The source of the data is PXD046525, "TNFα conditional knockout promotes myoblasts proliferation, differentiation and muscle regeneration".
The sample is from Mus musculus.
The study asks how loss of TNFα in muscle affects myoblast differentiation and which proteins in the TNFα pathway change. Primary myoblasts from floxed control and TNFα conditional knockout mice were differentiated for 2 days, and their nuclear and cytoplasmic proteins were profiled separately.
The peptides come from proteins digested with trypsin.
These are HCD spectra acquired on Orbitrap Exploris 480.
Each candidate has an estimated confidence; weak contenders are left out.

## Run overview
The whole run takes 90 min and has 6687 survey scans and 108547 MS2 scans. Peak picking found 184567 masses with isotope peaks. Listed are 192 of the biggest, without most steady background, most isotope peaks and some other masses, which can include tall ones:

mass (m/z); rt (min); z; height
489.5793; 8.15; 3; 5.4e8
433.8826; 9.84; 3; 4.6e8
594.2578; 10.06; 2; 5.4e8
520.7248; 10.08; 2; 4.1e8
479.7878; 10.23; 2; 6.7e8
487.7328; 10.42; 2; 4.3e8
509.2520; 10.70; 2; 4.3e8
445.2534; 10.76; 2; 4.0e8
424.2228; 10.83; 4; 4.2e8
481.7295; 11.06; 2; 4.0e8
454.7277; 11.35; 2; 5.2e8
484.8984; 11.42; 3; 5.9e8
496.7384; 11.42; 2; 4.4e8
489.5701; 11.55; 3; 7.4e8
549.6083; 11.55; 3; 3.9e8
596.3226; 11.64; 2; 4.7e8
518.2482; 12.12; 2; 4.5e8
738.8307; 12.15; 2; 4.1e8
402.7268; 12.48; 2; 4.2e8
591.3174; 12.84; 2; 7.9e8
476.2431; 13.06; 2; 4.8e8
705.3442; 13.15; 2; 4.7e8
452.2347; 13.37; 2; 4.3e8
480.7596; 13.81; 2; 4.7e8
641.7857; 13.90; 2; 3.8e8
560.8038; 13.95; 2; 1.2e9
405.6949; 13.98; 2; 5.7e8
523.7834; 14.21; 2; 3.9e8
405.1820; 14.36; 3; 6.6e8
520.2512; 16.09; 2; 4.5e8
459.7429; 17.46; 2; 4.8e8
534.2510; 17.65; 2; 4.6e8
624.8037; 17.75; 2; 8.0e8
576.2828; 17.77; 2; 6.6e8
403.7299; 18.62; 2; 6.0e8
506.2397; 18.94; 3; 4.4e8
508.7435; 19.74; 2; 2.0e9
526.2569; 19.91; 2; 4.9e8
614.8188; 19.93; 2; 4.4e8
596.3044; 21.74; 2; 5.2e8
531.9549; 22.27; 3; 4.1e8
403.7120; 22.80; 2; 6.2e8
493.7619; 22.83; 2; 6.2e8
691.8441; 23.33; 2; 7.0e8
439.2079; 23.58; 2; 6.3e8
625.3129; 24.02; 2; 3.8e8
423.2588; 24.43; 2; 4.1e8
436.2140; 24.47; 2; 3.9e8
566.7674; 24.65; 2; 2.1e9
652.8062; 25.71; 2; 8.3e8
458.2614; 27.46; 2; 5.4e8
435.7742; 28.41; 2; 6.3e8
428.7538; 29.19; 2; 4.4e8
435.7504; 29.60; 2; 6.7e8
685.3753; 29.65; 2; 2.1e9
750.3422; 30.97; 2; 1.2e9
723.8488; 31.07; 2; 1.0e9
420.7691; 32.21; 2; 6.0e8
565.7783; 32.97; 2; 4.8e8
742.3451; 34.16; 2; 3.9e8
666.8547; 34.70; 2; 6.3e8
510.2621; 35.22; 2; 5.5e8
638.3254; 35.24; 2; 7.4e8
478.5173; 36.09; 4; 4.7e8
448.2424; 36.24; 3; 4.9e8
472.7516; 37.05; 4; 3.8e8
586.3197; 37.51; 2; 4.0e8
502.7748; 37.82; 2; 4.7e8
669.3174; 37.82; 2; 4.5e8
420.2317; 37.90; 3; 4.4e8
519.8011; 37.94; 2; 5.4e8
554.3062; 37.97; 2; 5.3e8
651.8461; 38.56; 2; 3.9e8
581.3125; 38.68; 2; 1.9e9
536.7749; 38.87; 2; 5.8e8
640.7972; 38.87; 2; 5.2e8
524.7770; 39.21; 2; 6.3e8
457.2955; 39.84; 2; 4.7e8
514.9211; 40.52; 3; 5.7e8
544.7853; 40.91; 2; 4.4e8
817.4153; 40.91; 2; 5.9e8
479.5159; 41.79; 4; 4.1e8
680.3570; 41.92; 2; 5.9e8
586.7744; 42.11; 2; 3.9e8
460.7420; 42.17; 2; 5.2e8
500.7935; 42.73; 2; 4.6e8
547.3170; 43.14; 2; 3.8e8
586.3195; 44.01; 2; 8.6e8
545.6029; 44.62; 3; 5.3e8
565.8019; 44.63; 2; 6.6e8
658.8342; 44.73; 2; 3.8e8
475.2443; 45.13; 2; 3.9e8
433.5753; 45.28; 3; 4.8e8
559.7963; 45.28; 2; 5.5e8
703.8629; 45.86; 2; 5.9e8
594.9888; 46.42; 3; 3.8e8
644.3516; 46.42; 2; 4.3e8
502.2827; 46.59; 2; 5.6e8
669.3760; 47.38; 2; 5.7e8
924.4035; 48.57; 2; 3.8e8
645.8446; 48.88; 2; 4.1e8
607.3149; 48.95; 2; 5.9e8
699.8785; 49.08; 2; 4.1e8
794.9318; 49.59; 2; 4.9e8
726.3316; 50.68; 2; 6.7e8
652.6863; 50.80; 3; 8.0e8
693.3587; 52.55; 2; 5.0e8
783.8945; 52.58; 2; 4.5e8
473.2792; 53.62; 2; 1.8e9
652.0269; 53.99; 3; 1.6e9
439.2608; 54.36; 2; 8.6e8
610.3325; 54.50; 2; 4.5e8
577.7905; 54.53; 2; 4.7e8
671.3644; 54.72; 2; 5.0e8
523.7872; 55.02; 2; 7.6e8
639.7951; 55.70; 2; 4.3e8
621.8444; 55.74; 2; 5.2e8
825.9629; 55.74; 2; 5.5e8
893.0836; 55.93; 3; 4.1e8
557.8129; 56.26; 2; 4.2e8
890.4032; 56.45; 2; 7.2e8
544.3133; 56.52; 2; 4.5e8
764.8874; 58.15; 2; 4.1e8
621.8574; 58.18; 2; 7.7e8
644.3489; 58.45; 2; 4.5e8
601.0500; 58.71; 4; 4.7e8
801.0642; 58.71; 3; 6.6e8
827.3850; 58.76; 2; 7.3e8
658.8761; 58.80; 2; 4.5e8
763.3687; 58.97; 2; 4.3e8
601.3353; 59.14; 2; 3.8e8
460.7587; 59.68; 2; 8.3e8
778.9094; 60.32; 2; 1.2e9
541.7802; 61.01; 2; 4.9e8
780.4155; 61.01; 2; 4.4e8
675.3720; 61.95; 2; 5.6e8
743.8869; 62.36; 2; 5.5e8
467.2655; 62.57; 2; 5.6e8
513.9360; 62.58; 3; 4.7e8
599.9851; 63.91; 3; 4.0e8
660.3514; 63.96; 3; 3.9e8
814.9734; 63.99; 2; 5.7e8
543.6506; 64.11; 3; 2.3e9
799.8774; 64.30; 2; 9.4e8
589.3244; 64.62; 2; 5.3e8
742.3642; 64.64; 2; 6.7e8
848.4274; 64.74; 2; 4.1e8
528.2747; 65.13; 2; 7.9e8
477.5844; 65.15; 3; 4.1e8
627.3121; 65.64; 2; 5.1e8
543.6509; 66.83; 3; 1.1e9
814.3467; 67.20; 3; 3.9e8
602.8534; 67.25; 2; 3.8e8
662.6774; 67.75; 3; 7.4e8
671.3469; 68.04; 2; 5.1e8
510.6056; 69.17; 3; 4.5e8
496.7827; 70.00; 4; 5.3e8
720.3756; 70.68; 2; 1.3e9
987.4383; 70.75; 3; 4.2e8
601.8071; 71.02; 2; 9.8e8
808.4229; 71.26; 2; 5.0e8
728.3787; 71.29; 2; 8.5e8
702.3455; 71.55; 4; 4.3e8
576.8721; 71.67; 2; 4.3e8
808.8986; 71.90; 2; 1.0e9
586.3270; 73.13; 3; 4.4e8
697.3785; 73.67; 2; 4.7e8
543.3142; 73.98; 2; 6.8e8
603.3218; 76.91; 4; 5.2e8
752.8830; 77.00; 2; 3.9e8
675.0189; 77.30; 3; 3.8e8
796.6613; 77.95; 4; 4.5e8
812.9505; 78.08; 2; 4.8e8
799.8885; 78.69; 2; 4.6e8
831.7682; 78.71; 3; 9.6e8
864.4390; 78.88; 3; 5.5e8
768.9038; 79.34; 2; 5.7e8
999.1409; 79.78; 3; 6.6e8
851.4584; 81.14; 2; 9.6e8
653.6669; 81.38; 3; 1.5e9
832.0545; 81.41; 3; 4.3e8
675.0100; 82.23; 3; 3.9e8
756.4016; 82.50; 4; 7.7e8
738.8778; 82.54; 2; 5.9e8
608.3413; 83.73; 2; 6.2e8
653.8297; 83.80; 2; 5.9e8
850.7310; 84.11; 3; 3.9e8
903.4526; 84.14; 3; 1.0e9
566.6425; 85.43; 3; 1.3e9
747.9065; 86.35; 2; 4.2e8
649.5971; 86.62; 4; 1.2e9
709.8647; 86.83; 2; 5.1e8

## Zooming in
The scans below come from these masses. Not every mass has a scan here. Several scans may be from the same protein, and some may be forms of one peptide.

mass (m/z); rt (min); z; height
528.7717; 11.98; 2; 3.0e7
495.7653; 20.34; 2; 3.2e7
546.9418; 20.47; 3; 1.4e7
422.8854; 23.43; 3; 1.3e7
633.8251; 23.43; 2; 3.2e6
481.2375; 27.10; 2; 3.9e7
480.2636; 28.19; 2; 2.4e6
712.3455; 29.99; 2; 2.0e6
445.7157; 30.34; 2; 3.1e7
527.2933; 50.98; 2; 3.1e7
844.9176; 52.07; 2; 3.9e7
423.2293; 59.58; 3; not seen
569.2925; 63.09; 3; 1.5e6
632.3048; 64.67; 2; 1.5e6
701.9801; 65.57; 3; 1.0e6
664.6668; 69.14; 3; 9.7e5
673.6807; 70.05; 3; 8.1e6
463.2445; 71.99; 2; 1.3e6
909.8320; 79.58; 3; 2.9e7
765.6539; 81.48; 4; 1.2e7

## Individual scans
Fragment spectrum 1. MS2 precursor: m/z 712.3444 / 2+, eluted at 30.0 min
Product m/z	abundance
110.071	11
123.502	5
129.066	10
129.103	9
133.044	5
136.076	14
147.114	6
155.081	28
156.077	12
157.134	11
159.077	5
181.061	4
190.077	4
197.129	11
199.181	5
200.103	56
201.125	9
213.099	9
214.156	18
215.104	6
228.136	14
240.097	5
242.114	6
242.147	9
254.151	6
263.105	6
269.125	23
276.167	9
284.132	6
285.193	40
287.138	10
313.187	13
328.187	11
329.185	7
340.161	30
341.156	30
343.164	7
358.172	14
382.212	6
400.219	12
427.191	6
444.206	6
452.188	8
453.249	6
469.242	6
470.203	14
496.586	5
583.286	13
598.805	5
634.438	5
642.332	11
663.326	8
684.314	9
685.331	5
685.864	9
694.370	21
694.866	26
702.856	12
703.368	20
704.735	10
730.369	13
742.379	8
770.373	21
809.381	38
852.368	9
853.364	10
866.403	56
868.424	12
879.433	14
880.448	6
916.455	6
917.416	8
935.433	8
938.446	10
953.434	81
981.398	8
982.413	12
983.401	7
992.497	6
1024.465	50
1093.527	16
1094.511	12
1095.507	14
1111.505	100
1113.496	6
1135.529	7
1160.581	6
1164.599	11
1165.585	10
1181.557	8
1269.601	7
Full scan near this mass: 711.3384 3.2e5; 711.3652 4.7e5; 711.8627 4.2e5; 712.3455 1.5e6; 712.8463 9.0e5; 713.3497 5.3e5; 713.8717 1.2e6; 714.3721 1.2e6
Top hit: AGAISASGPELEGAGH
How sure: near certain, 99%
Runners-up: n/a
What each peak is:
110.071	immonium H
129.066	b(2)+
155.081	internal GP
156.077	y(1)+
159.077	internal SA
200.103	b(3)+
201.125	internal IS
213.099	y(2)+
242.114	internal SGP
284.132	y(3)+
285.193	a(4)+
313.187	b(4)+
329.185	internal GAIS
341.156	y(4)+
382.212	b(5)-H2O+
400.219	b(5)+
452.188	y(5)-H2O+
453.249	b(6)-H2O+
470.203	y(5)+
583.286	y(6)+
809.381	y(8)+
866.403	y(9)+
935.433	y(10)-H2O+
953.434	y(10)+
1024.465	y(11)+
1111.505	y(12)+

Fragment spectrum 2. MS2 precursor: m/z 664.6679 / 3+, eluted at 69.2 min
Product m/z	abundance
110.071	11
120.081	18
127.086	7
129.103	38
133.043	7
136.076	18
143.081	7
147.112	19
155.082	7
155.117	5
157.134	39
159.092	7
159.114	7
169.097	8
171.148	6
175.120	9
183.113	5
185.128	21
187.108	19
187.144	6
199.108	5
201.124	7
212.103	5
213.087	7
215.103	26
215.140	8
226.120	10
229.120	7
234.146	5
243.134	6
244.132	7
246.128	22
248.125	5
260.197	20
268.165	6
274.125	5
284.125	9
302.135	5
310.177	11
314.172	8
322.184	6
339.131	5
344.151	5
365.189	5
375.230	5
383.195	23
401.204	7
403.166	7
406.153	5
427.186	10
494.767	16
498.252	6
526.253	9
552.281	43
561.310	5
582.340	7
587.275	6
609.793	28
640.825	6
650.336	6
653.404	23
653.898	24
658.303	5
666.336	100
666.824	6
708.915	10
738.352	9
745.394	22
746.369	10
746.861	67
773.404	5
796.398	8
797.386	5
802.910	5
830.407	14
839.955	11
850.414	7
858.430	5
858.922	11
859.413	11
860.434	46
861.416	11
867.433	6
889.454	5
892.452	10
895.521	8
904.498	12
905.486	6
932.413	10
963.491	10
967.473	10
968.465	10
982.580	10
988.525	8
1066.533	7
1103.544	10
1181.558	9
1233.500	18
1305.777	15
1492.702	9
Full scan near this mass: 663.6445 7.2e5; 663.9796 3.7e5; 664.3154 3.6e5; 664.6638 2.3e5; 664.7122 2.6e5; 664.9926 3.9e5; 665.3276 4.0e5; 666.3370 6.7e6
Top hit: VDVSVPDVDVHGPDWN[Deamidated]LK
How sure: very likely, 90%
Runners-up: n/a
What each peak is:
110.071	immonium H
129.103	y(1)-H2O+
147.112	y(1)+
159.092	immonium W
187.108	a(2)+
215.103	b(2)+
260.197	y(2)+
284.125	internal DVS-H2O
302.135	internal DVS
314.172	b(3)+
375.230	y(3)+
383.195	b(4)-H2O+
401.204	b(4)+
427.186	internal PDVD
526.253	internal PDVDV
561.310	y(4)+
640.825	y(11)++
738.352	y(13)-NH3++
746.861	y(13)++
796.398	y(14)++
830.407	y(7)+
889.454	y(16)++
967.473	y(8)+
1066.533	y(9)+
1181.558	y(10)+
1492.702	y(13)+

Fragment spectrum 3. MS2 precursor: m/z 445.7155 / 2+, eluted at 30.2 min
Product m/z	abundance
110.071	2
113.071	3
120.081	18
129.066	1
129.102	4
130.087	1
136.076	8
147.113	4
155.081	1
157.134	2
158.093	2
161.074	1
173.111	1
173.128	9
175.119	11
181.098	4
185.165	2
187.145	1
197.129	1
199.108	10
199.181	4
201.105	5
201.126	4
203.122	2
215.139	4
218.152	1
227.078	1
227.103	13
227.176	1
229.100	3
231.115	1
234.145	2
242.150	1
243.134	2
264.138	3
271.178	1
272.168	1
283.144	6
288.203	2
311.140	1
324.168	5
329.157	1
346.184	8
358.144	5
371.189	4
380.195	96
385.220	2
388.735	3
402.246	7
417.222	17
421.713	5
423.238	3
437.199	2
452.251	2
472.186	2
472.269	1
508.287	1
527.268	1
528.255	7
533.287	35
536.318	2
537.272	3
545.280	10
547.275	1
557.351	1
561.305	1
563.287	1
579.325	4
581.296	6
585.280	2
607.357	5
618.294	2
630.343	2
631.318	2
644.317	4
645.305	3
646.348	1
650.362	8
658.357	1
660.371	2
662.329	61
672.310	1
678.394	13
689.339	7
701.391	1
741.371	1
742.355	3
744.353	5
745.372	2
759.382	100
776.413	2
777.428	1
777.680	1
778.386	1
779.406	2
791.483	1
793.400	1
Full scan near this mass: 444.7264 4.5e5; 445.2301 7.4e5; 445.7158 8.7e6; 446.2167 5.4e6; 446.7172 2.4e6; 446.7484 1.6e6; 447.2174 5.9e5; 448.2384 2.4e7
Top hit: MPEMNIR
How sure: near certain, 99%
Runners-up: n/a
What each peak is:
158.093	y(1)-NH3+
175.119	y(1)+
199.108	internal PE-CO
201.105	a(2)+
227.103	internal PE
229.100	b(2)+
271.178	y(2)-NH3+
288.203	y(2)+
358.144	b(3)+
371.189	y(6)-H2O++
380.195	y(6)++
385.220	y(3)-NH3+
402.246	y(3)+
437.199	prec-NH3++
472.186	internal PEMN
533.287	y(4)+
644.317	y(5)-H2O+
645.305	y(5)-NH3+
662.329	y(5)+
741.371	y(6)-H2O+
742.355	y(6)-NH3+
759.382	y(6)+

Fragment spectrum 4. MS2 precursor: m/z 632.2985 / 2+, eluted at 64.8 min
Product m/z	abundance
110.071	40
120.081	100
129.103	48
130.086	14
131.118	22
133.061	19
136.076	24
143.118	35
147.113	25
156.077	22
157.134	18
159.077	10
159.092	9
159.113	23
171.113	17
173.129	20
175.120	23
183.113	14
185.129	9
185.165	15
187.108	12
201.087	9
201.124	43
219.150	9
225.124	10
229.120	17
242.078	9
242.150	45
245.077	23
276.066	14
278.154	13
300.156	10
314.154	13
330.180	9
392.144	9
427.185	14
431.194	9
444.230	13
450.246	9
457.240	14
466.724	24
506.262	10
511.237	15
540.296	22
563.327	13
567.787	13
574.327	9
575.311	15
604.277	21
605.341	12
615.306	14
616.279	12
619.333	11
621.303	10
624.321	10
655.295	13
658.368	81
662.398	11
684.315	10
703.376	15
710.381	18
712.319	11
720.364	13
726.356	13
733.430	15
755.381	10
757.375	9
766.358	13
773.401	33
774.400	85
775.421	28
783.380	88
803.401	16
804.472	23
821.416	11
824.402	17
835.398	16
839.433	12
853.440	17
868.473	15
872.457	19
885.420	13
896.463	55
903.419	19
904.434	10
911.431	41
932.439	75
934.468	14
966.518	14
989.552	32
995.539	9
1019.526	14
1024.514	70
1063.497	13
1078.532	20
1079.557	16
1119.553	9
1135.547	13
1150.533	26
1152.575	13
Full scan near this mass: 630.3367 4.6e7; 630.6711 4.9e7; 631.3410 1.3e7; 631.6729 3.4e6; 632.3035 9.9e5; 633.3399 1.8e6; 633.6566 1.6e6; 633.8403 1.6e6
Top hit: ISMPDVDLN[Deamidated]MK
How sure: very likely, 90%
Runners-up: n/a
What each peak is:
129.103	y(1)-H2O+
130.086	y(1)-NH3+
147.113	y(1)+
173.129	a(2)+
183.113	b(2)-H2O+
201.124	b(2)+
278.154	y(2)+
314.154	b(3)-H2O+
466.724	y(8)++
506.262	y(4)+
604.277	y(5)-NH3+
621.303	y(5)+
720.364	y(6)+
835.398	y(7)+
932.439	y(8)+
1063.497	y(9)+
1150.533	y(10)+

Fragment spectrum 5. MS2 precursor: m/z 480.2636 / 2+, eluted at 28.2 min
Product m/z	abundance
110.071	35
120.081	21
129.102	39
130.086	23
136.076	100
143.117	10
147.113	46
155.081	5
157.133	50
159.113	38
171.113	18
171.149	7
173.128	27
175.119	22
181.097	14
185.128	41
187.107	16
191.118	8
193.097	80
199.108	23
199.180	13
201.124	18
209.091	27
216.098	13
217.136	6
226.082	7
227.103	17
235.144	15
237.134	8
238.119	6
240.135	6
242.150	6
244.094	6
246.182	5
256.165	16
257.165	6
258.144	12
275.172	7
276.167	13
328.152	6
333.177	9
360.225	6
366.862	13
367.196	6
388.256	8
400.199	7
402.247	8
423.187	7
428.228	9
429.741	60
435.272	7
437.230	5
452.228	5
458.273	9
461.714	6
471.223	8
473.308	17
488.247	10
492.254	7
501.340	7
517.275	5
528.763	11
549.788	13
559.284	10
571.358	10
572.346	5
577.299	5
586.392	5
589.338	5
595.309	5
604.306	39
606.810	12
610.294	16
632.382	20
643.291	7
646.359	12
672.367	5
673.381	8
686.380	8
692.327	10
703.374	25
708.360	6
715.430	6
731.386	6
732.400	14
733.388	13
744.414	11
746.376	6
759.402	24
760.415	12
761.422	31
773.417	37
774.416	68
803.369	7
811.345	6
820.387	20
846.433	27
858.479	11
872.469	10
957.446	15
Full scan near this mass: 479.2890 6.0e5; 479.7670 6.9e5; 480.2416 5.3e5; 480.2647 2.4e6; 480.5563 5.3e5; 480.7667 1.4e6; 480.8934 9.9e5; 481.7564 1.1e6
Top hit: TPEMIIQK
How sure: very likely, 90%
Runners-up: n/a
What each peak is:
129.102	y(1)-H2O+
130.086	y(1)-NH3+
147.113	y(1)+
171.113	a(2)+
181.097	b(2)-H2O+
199.108	b(2)+
258.144	y(2)-NH3+
275.172	y(2)+
328.152	b(3)+
388.256	y(3)+
429.741	y(7)++
501.340	y(4)+
632.382	y(5)+
761.422	y(6)+
858.479	y(7)+

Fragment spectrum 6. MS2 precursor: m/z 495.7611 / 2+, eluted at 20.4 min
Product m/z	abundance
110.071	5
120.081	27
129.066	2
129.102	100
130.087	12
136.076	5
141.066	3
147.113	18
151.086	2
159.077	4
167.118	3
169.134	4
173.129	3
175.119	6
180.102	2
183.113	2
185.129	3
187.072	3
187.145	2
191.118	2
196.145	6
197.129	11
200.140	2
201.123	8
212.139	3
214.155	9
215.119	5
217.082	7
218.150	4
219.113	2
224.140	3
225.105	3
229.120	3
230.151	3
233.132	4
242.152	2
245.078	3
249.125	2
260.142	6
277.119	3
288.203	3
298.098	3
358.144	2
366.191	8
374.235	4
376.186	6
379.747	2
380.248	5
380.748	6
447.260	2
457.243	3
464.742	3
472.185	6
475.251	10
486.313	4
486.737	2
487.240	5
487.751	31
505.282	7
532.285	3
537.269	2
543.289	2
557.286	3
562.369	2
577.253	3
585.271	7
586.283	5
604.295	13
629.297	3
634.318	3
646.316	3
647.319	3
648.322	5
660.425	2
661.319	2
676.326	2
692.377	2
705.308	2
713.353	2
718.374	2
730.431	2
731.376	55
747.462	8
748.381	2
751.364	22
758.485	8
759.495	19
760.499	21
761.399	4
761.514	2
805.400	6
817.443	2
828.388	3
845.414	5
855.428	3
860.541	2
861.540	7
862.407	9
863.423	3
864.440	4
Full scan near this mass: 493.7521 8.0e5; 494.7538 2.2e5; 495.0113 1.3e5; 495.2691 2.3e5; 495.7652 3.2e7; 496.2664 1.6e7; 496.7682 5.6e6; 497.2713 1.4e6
Top hit: KMPEMNIK
How sure: near certain, 99%
Runners-up: n/a
What each peak is:
129.102	y(1)-H2O+
130.087	y(1)-NH3+
147.113	y(1)+
260.142	b(2)+
366.191	y(6)++
374.235	y(3)+
487.240	prec-NH3++
505.282	y(4)+
634.318	y(5)+
713.353	y(6)-H2O+
731.376	y(6)+
862.407	y(7)+

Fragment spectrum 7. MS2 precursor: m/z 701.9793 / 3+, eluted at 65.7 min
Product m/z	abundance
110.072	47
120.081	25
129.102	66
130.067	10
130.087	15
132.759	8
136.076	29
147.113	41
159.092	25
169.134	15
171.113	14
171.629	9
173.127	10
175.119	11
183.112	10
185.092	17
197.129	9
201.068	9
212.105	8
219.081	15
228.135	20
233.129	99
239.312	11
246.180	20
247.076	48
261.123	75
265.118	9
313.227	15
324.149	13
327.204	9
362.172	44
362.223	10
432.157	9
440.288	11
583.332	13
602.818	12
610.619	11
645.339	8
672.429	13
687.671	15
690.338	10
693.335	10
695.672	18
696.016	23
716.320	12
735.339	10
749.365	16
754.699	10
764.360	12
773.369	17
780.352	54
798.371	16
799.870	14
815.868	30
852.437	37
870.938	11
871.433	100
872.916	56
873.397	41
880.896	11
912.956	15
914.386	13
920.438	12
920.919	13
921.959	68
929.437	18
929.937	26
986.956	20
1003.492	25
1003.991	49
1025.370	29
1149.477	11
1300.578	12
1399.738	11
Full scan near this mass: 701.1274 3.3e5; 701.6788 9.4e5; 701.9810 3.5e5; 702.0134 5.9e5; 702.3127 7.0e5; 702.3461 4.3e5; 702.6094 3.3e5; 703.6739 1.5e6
Top hit: MDINAPDMDVQGPDWHLK + a sodium ion in place of a proton (+21.982 Da) (site open)
How sure: toss-up, 40%
Runners-up: none of these (toss-up, 60%)
What each peak is:
110.072	immonium H
129.102	y(1)-H2O+
130.087	y(1)-NH3+
147.113	y(1)+
159.092	immonium W
219.081	a(2)+
247.076	b(2)+
583.332	y(4)+
780.352	y(13)++
815.868	y(14)++
852.437	y(7)+
920.438	y(16)-H2O++
920.919	y(16)-NH3++
929.437	y(16)++
929.937	y(16)++ 13C
986.956	y(17)++
1025.370	b(9)+

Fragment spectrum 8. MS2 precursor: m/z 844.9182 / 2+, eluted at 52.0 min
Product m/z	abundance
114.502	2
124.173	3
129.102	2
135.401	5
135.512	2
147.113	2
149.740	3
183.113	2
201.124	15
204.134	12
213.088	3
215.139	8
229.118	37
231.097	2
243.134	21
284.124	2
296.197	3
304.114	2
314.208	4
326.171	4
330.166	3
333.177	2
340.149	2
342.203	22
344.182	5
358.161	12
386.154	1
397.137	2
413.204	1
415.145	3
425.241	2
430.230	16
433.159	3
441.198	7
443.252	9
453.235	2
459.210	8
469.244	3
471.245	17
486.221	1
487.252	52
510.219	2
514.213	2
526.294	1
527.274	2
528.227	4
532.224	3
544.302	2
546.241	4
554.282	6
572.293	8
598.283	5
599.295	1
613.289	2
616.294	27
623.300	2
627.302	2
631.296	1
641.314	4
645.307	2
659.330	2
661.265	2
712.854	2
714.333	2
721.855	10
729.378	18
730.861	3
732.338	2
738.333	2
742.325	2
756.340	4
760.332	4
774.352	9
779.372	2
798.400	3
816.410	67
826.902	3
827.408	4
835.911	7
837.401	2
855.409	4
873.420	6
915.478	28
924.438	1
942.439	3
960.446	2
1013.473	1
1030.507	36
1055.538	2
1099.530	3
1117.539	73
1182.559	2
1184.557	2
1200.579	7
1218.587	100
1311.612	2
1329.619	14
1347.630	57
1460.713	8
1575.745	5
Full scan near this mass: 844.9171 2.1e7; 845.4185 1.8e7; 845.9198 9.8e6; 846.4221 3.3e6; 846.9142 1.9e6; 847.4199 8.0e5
Top hit: LDIETSDVSLEGPEGK
How sure: near certain, 99%
Runners-up: n/a
What each peak is:
129.102	y(1)-H2O+
147.113	y(1)+
201.124	a(2)+
204.134	y(2)+
213.088	internal ET-H2O
215.139	internal IE-CO
229.118	b(2)+
231.097	internal ET
243.134	internal IE
284.124	internal EGP
304.114	internal TSD
314.208	a(3)+
326.171	internal IET-H2O
330.166	internal SLE
333.177	y(3)+
340.149	internal DIE-H2O
342.203	b(3)+
344.182	internal IET
358.161	internal DIE
413.204	y(4)-NH3+
430.230	y(4)+
433.159	internal ETSD
443.252	a(4)+
453.235	b(4)-H2O+
459.210	internal DIET
469.244	y(5)-H2O+
471.245	b(4)+
487.252	y(5)+
544.302	a(5)+
554.282	b(5)-H2O+
572.293	b(5)+
598.283	y(6)-H2O+
616.294	y(6)+
641.314	b(6)-H2O+
659.330	b(6)+
721.855	y(14)-H2O++
729.378	y(7)+
730.861	y(14)++
756.340	b(7)-H2O+
774.352	b(7)+
779.372	y(15)-H2O++
798.400	y(8)-H2O+
816.410	y(8)+
835.911	prec-H2O++
855.409	b(8)-H2O+
873.420	b(8)+
915.478	y(9)+
942.439	b(9)-H2O+
960.446	b(9)+
1013.473	y(10)-NH3+
1030.507	y(10)+
1099.530	y(11)-H2O+
1117.539	y(11)+
1200.579	y(12)-H2O+
1218.587	y(12)+
1329.619	y(13)-H2O+
1347.630	y(13)+
1460.713	y(14)+
1575.745	y(15)+

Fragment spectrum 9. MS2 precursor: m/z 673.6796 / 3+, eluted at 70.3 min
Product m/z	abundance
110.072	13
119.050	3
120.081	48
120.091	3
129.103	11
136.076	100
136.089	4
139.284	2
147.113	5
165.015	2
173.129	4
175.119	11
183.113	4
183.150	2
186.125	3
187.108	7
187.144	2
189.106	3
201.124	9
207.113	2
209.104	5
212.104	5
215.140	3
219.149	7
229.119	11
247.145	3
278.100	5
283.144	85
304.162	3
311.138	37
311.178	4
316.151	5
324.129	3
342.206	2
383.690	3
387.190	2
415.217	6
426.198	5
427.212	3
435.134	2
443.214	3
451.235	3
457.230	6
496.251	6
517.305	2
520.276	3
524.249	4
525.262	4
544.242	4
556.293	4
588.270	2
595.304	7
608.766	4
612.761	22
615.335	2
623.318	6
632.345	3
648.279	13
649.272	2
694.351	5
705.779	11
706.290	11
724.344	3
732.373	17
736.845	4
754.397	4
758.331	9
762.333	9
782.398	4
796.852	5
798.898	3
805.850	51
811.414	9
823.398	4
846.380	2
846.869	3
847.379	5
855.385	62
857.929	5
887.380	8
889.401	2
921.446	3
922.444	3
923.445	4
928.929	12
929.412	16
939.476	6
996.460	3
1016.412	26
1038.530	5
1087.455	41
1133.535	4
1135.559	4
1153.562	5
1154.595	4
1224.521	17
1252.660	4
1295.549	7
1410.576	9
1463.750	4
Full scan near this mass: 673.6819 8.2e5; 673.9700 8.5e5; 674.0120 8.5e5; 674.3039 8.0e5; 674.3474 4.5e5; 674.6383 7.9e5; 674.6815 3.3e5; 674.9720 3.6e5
Top hit: LDIDVPNVDVQGPELHMK
How sure: very likely, 90%
Runners-up: n/a
What each peak is:
110.072	immonium H
129.103	y(1)-H2O+
147.113	y(1)+
201.124	a(2)+
229.119	b(2)+
342.206	b(3)+
415.217	y(3)+
457.230	b(4)+
556.293	b(5)+
732.373	y(13)++
754.397	y(6)+
811.414	y(7)+
921.446	y(8)-H2O+
922.444	y(8)-NH3+
923.445	y(8)-NH3+ 13C
939.476	y(8)+
1038.530	y(9)+
1135.559	y(10)-H2O+
1153.562	y(10)+
1252.660	y(11)+
1463.750	y(13)+

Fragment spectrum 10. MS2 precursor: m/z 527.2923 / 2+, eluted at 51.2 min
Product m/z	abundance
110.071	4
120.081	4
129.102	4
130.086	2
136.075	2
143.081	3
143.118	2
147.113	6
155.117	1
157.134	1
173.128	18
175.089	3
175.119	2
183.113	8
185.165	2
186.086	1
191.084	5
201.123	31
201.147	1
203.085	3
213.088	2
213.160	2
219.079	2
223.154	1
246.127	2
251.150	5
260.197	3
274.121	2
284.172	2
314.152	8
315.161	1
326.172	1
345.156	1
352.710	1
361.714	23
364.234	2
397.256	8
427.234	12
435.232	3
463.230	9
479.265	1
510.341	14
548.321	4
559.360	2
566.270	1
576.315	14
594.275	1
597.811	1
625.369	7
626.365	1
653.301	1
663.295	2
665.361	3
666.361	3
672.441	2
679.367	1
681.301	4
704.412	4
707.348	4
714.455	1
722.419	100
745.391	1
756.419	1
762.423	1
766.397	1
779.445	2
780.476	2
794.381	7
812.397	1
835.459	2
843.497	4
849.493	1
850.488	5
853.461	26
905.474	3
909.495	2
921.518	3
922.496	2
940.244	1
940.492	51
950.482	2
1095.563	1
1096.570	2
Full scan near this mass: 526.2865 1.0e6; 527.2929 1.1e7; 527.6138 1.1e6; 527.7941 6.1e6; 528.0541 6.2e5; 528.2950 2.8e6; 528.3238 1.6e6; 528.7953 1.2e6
Top hit: ISMPDLHLK
How sure: near certain, 99%
Runners-up: n/a
What each peak is:
110.071	immonium H
129.102	y(1)-H2O+
130.086	y(1)-NH3+
147.113	y(1)+
173.128	a(2)+
183.113	b(2)-H2O+
191.084	internal SM-CO
201.123	b(2)+
213.088	internal PD
219.079	internal SM
223.154	internal LH-CO
251.150	internal LH
260.197	y(2)+
314.152	b(3)-H2O+
326.172	internal PDL
352.710	y(6)-H2O++
361.714	y(6)++
364.234	internal LHL
397.256	y(3)+
427.234	y(7)++
463.230	internal PDLH
510.341	y(4)+
576.315	internal PDLHL
625.369	y(5)+
704.412	y(6)-H2O+
722.419	y(6)+
766.397	a(7)+
794.381	b(7)+
853.461	y(7)+
940.492	y(8)+

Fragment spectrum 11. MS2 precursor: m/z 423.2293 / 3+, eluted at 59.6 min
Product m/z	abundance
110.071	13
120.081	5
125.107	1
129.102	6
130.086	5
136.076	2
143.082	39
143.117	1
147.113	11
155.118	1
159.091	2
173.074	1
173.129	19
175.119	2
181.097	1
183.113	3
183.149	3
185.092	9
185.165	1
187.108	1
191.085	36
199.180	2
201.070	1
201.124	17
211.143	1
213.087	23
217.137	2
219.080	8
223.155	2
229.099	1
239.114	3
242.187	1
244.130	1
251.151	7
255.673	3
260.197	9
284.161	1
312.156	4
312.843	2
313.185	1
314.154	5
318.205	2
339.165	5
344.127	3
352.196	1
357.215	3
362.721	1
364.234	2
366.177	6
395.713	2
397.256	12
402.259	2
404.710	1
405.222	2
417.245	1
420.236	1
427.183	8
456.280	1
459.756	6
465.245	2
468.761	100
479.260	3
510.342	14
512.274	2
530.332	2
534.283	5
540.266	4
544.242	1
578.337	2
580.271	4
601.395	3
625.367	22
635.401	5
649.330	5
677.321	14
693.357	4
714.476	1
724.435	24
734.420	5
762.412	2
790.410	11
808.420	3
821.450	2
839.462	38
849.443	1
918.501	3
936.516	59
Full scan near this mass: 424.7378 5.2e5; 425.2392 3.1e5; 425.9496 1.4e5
Top hit: ISMPDVDLHIK
How sure: toss-up, 50%
Runners-up: ISMPDVDLHLK (toss-up, 50%)
What each peak is (top candidate):
110.071	immonium H
129.102	y(1)-H2O+
130.086	y(1)-NH3+
147.113	y(1)+
173.129	a(2)+
183.113	b(2)-H2O+
185.092	internal PD-CO
191.085	internal SM-CO
201.070	internal SM-H2O
201.124	b(2)+
213.087	internal PD
219.080	internal SM
223.155	internal LH-CO
229.099	internal MP
242.187	y(2)-H2O+
251.151	internal LH
255.673	y(4)++
260.197	y(2)+
312.156	internal PDV
312.843	y(8)+++
313.185	y(5)++
314.154	b(3)-H2O+
344.127	internal MPD
362.721	y(6)++
364.234	internal LHI
366.177	internal DLH
397.256	y(3)+
420.236	y(7)++
427.183	internal PDVD
459.756	y(8)-H2O++
465.245	internal VDLH
468.761	y(8)++
479.260	internal DLHI
510.342	y(4)+
534.283	y(9)++
540.266	internal PDVDL
544.242	b(5)+
625.367	y(5)+
677.321	internal PDVDLH
724.435	y(6)+
821.450	y(7)-H2O+
839.462	y(7)+
918.501	y(8)-H2O+
936.516	y(8)+

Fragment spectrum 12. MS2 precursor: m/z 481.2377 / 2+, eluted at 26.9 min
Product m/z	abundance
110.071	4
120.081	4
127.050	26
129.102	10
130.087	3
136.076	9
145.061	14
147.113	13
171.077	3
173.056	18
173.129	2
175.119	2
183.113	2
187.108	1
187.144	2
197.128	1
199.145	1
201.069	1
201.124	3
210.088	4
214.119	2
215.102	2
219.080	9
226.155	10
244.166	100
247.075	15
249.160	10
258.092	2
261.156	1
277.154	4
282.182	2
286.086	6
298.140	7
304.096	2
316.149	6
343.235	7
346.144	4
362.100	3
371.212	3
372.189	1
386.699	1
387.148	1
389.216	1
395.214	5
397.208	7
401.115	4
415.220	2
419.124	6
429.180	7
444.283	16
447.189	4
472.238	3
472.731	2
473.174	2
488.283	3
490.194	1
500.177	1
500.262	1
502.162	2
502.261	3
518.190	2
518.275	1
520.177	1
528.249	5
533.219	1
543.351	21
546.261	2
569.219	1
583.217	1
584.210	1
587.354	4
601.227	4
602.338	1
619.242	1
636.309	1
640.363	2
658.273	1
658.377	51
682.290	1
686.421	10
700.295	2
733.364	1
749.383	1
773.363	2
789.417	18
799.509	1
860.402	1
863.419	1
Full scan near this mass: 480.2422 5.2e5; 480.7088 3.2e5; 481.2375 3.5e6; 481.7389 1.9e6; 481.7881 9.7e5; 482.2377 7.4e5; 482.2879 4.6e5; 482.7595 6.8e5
Top hit: GDMDVTVPK
How sure: near certain, 99%
Runners-up: n/a
What each peak is:
129.102	y(1)-H2O+
130.087	y(1)-NH3+
145.061	a(2)+
147.113	y(1)+
173.056	b(2)+
173.129	internal VT-CO
183.113	internal VT-H2O
187.108	internal DV-CO
197.128	internal VP
201.124	internal VT
215.102	internal DV
219.080	internal DM-CO
226.155	y(2)-H2O+
244.166	y(2)+
247.075	internal DM
286.086	b(3)-H2O+
298.140	internal DVT-H2O
304.096	b(3)+
316.149	internal DVT
343.235	y(3)+
346.144	internal MDV
362.100	internal DMD
386.699	y(7)-NH3++
395.214	y(7)++
401.115	b(4)-H2O+
415.220	internal DVTV
419.124	b(4)+
444.283	y(4)+
447.189	internal MDVT
490.194	a(5)+
500.177	b(5)-H2O+
518.190	b(5)+
543.351	y(5)+
601.227	b(6)-H2O+
619.242	b(6)+
640.363	y(6)-H2O+
658.377	y(6)+
700.295	b(7)-H2O+
789.417	y(7)+

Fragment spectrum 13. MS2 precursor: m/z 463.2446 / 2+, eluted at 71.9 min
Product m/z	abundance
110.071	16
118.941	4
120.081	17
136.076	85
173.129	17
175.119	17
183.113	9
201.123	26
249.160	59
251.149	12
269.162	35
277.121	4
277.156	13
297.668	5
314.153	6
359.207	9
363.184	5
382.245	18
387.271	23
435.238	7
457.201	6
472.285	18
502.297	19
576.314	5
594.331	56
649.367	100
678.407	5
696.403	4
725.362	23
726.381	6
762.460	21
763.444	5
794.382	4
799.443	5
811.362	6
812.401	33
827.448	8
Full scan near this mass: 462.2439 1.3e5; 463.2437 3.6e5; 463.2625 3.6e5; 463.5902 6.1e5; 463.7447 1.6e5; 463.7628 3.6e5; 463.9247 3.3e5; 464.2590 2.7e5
Against scan 10, this peptide measures about 128.10 Da lighter. Shared peaks include that scan's b(2)+ and b(7)+. Shifted by that mass, divided by the ion's charge: scan 10's y(3)+ to 269.162 (y(2)+ here), y(4)+ to 382.245 (y(3)+ here), y(6)+ to 594.331 (y(5)+ here), y(6)++ to 297.668 (y(5)++ here), y(7)+ to 725.362 (y(6)+ here).
Top hit: ISMPDLHL
How sure: near certain, 99%
Runners-up: n/a
What each peak is:
110.071	immonium H
173.129	a(2)+
183.113	b(2)-H2O+
201.123	b(2)+
251.149	y(2)-H2O+
269.162	y(2)+
297.668	y(5)++
314.153	b(3)-H2O+
363.184	y(6)++
382.245	y(3)+
576.314	y(5)-H2O+
594.331	y(5)+
725.362	y(6)+
794.382	b(7)+
812.401	y(7)+

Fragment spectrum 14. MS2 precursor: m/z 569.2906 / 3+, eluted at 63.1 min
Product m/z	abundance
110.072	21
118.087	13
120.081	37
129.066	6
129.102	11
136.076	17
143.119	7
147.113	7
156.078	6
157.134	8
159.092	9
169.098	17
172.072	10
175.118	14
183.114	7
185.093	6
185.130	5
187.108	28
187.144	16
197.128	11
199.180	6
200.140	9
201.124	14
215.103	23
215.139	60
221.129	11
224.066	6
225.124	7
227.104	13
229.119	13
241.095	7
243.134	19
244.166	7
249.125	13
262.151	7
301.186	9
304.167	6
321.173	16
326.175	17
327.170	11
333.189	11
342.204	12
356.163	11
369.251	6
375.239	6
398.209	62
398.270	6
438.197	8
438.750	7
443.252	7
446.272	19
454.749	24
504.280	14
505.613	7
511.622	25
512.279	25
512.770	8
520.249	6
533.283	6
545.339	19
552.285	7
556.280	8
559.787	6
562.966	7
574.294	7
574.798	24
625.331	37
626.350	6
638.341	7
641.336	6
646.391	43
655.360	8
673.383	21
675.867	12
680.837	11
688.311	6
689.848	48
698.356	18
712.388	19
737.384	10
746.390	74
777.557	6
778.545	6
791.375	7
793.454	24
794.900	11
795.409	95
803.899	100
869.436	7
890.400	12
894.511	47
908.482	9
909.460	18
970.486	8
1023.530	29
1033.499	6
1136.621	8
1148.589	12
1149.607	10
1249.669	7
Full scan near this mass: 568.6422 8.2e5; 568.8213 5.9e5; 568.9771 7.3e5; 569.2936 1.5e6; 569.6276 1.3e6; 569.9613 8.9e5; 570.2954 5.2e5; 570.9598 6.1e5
Top hit: VDIETPNLEGTLTGPK with a sodium ion in place of a proton (+21.982 Da) (unlocalised)
How sure: very likely, 90%
Runners-up: n/a
What each peak is:
129.102	y(1)-H2O+
147.113	y(1)+
187.108	a(2)+
215.103	b(2)+
244.166	y(2)+
301.186	y(3)+
574.798	y(11)++
625.331	y(12)++
673.383	y(7)+
680.837	y(13)-H2O++
689.848	y(13)++
737.384	y(14)-H2O++
746.390	y(14)++
794.900	y(15)-H2O++
803.899	y(15)++
1033.499	b(9)+
1148.589	y(11)+

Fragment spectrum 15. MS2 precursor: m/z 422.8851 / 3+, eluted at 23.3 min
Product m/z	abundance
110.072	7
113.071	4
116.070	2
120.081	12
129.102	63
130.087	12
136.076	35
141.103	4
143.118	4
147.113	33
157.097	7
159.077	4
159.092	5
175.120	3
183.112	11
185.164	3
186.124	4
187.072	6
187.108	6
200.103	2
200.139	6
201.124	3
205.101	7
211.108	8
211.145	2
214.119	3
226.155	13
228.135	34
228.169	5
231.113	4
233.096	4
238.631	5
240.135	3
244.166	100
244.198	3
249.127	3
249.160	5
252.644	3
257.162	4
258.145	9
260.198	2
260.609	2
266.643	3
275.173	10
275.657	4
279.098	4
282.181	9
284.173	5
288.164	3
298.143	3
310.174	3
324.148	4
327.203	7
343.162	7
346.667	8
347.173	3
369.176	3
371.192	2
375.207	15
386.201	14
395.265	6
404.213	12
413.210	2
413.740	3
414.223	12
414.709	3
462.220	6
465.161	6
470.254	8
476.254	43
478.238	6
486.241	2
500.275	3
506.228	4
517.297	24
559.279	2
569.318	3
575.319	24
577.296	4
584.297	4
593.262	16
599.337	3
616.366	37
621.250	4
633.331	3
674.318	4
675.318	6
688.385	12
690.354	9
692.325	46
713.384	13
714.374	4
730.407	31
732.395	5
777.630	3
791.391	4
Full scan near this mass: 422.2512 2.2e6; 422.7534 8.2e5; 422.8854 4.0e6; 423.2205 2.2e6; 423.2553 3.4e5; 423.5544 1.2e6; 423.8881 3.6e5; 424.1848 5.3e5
Top hit: VKGEYDVTMPK
How sure: near certain, 99%
Runners-up: n/a
What each peak is:
129.102	y(1)-H2O+
130.087	y(1)-NH3+
136.076	immonium Y
147.113	y(1)+
211.145	b(2)-NH3+
226.155	y(2)-H2O+
228.169	b(2)+
238.631	y(4)++
244.166	y(2)+
288.164	y(5)++
346.667	b(6)++
375.207	y(3)+
465.161	internal GEYD
476.254	y(4)+
559.279	b(5)-H2O+
575.319	y(5)+
577.296	b(5)+
584.297	y(10)++
674.318	b(6)-H2O+
690.354	y(6)+
692.325	b(6)+
791.391	b(7)+

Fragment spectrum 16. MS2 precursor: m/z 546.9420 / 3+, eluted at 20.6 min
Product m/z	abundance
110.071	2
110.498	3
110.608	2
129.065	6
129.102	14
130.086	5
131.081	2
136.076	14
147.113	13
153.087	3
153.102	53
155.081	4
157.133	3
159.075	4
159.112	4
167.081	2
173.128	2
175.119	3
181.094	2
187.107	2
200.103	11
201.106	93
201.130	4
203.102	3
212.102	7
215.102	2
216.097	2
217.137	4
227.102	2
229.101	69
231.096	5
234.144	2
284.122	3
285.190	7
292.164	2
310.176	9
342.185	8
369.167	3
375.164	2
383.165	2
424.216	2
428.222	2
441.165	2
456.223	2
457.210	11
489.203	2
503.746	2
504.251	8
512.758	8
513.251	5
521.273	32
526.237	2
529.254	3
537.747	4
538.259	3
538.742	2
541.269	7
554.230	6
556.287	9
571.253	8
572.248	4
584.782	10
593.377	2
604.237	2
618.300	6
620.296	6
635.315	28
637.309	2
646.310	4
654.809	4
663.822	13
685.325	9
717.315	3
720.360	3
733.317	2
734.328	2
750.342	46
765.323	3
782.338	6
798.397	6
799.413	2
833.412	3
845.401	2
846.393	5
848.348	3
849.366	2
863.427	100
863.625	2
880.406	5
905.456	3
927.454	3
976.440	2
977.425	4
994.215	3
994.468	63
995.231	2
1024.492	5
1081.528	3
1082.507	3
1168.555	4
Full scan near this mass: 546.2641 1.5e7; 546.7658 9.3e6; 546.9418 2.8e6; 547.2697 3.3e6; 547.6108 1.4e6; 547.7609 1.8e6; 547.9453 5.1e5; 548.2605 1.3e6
Against scan 1, the neutral mass is about 215.13 Da heavier. Recurring here: scan 1's b(2)+ and b(3)+. Shifted by that mass: that scan's y(2)+ to 428.222 (y(4)+ here), y(4)+ to 556.287 (y(6)+ here), y(5)+ to 685.325 (y(7)+ here), y(8)+ to 1024.492 (y(10)+ here), y(9)+ to 1081.528 (y(11)+ here).
Top hit: AGAISASGPELEGAGHSK
How sure: near certain, 99%
Runners-up: n/a
What each peak is:
110.071	immonium H
129.065	b(2)+
129.102	y(1)-H2O+
130.086	y(1)-NH3+
147.113	y(1)+
200.103	b(3)+
234.144	y(2)+
428.222	y(4)+
503.746	y(10)-H2O++
504.251	y(10)-NH3++
512.758	y(10)++
541.269	y(11)++
556.287	y(6)+
584.782	y(12)++
620.296	y(13)++
654.809	y(14)-H2O++
663.822	y(14)++
685.325	y(7)+
720.360	y(15)++
798.397	y(8)+
927.454	y(9)+
1024.492	y(10)+
1081.528	y(11)+
1168.555	y(12)+

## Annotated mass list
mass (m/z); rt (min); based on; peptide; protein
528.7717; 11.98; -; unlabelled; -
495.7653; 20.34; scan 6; KMPEMNIK; Ahnak
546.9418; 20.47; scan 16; AGAISASGPELEGAGHSK; Ahnak
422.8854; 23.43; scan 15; VKGEYDVTMPK; Ahnak
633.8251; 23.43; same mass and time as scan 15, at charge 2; VKGEYDVTMPK; Ahnak
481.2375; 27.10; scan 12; GDMDVTVPK; Ahnak
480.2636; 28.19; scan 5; TPEMIIQK; Ahnak
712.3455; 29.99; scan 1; AGAISASGPELEGAGH; Ahnak
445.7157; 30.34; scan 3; MPEMNIR; Ahnak
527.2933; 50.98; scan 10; ISMPDLHLK; Ahnak
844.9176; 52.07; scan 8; LDIETSDVSLEGPEGK; Ahnak
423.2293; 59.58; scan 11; ISMPDVDLHIK (I or L uncertain); Ahnak
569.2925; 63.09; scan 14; VDIETPNLEGTLTGPK with a sodium ion in place of a proton (+21.982 Da) (unlocalised); Ahnak
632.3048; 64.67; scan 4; ISMPDVDLN[Deamidated]MK; Ahnak
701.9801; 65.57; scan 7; MDINAPDMDVQGPDWHLK with a sodium ion in place of a proton (+21.982 Da); the site is not settled (only a guess); Ahnak, if the peptide is right
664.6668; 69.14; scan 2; VDVSVPDVDVHGPDWN[Deamidated]LK; Ahnak
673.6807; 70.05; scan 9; LDIDVPNVDVQGPELHMK; Ahnak
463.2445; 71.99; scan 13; ISMPDLHL; Ahnak
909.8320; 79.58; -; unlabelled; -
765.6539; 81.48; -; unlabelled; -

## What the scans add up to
- Scans 1, 2, 3, 4, 5, 6, 8, 9, 10, 11, 12, 13, 14, 15 and 16: 15 peptides of AHNAK nucleoprotein (Ahnak, E9Q616). These scans cover residues 228-245, 496-503, 547-562, 698-708, 807-813, 858-875, 934-941, 959-969, 979-996, 1161-1176, 1194-1204, 1210-1218 and 1320-1328 of its 5656 residues. Scan 7 may belong here too.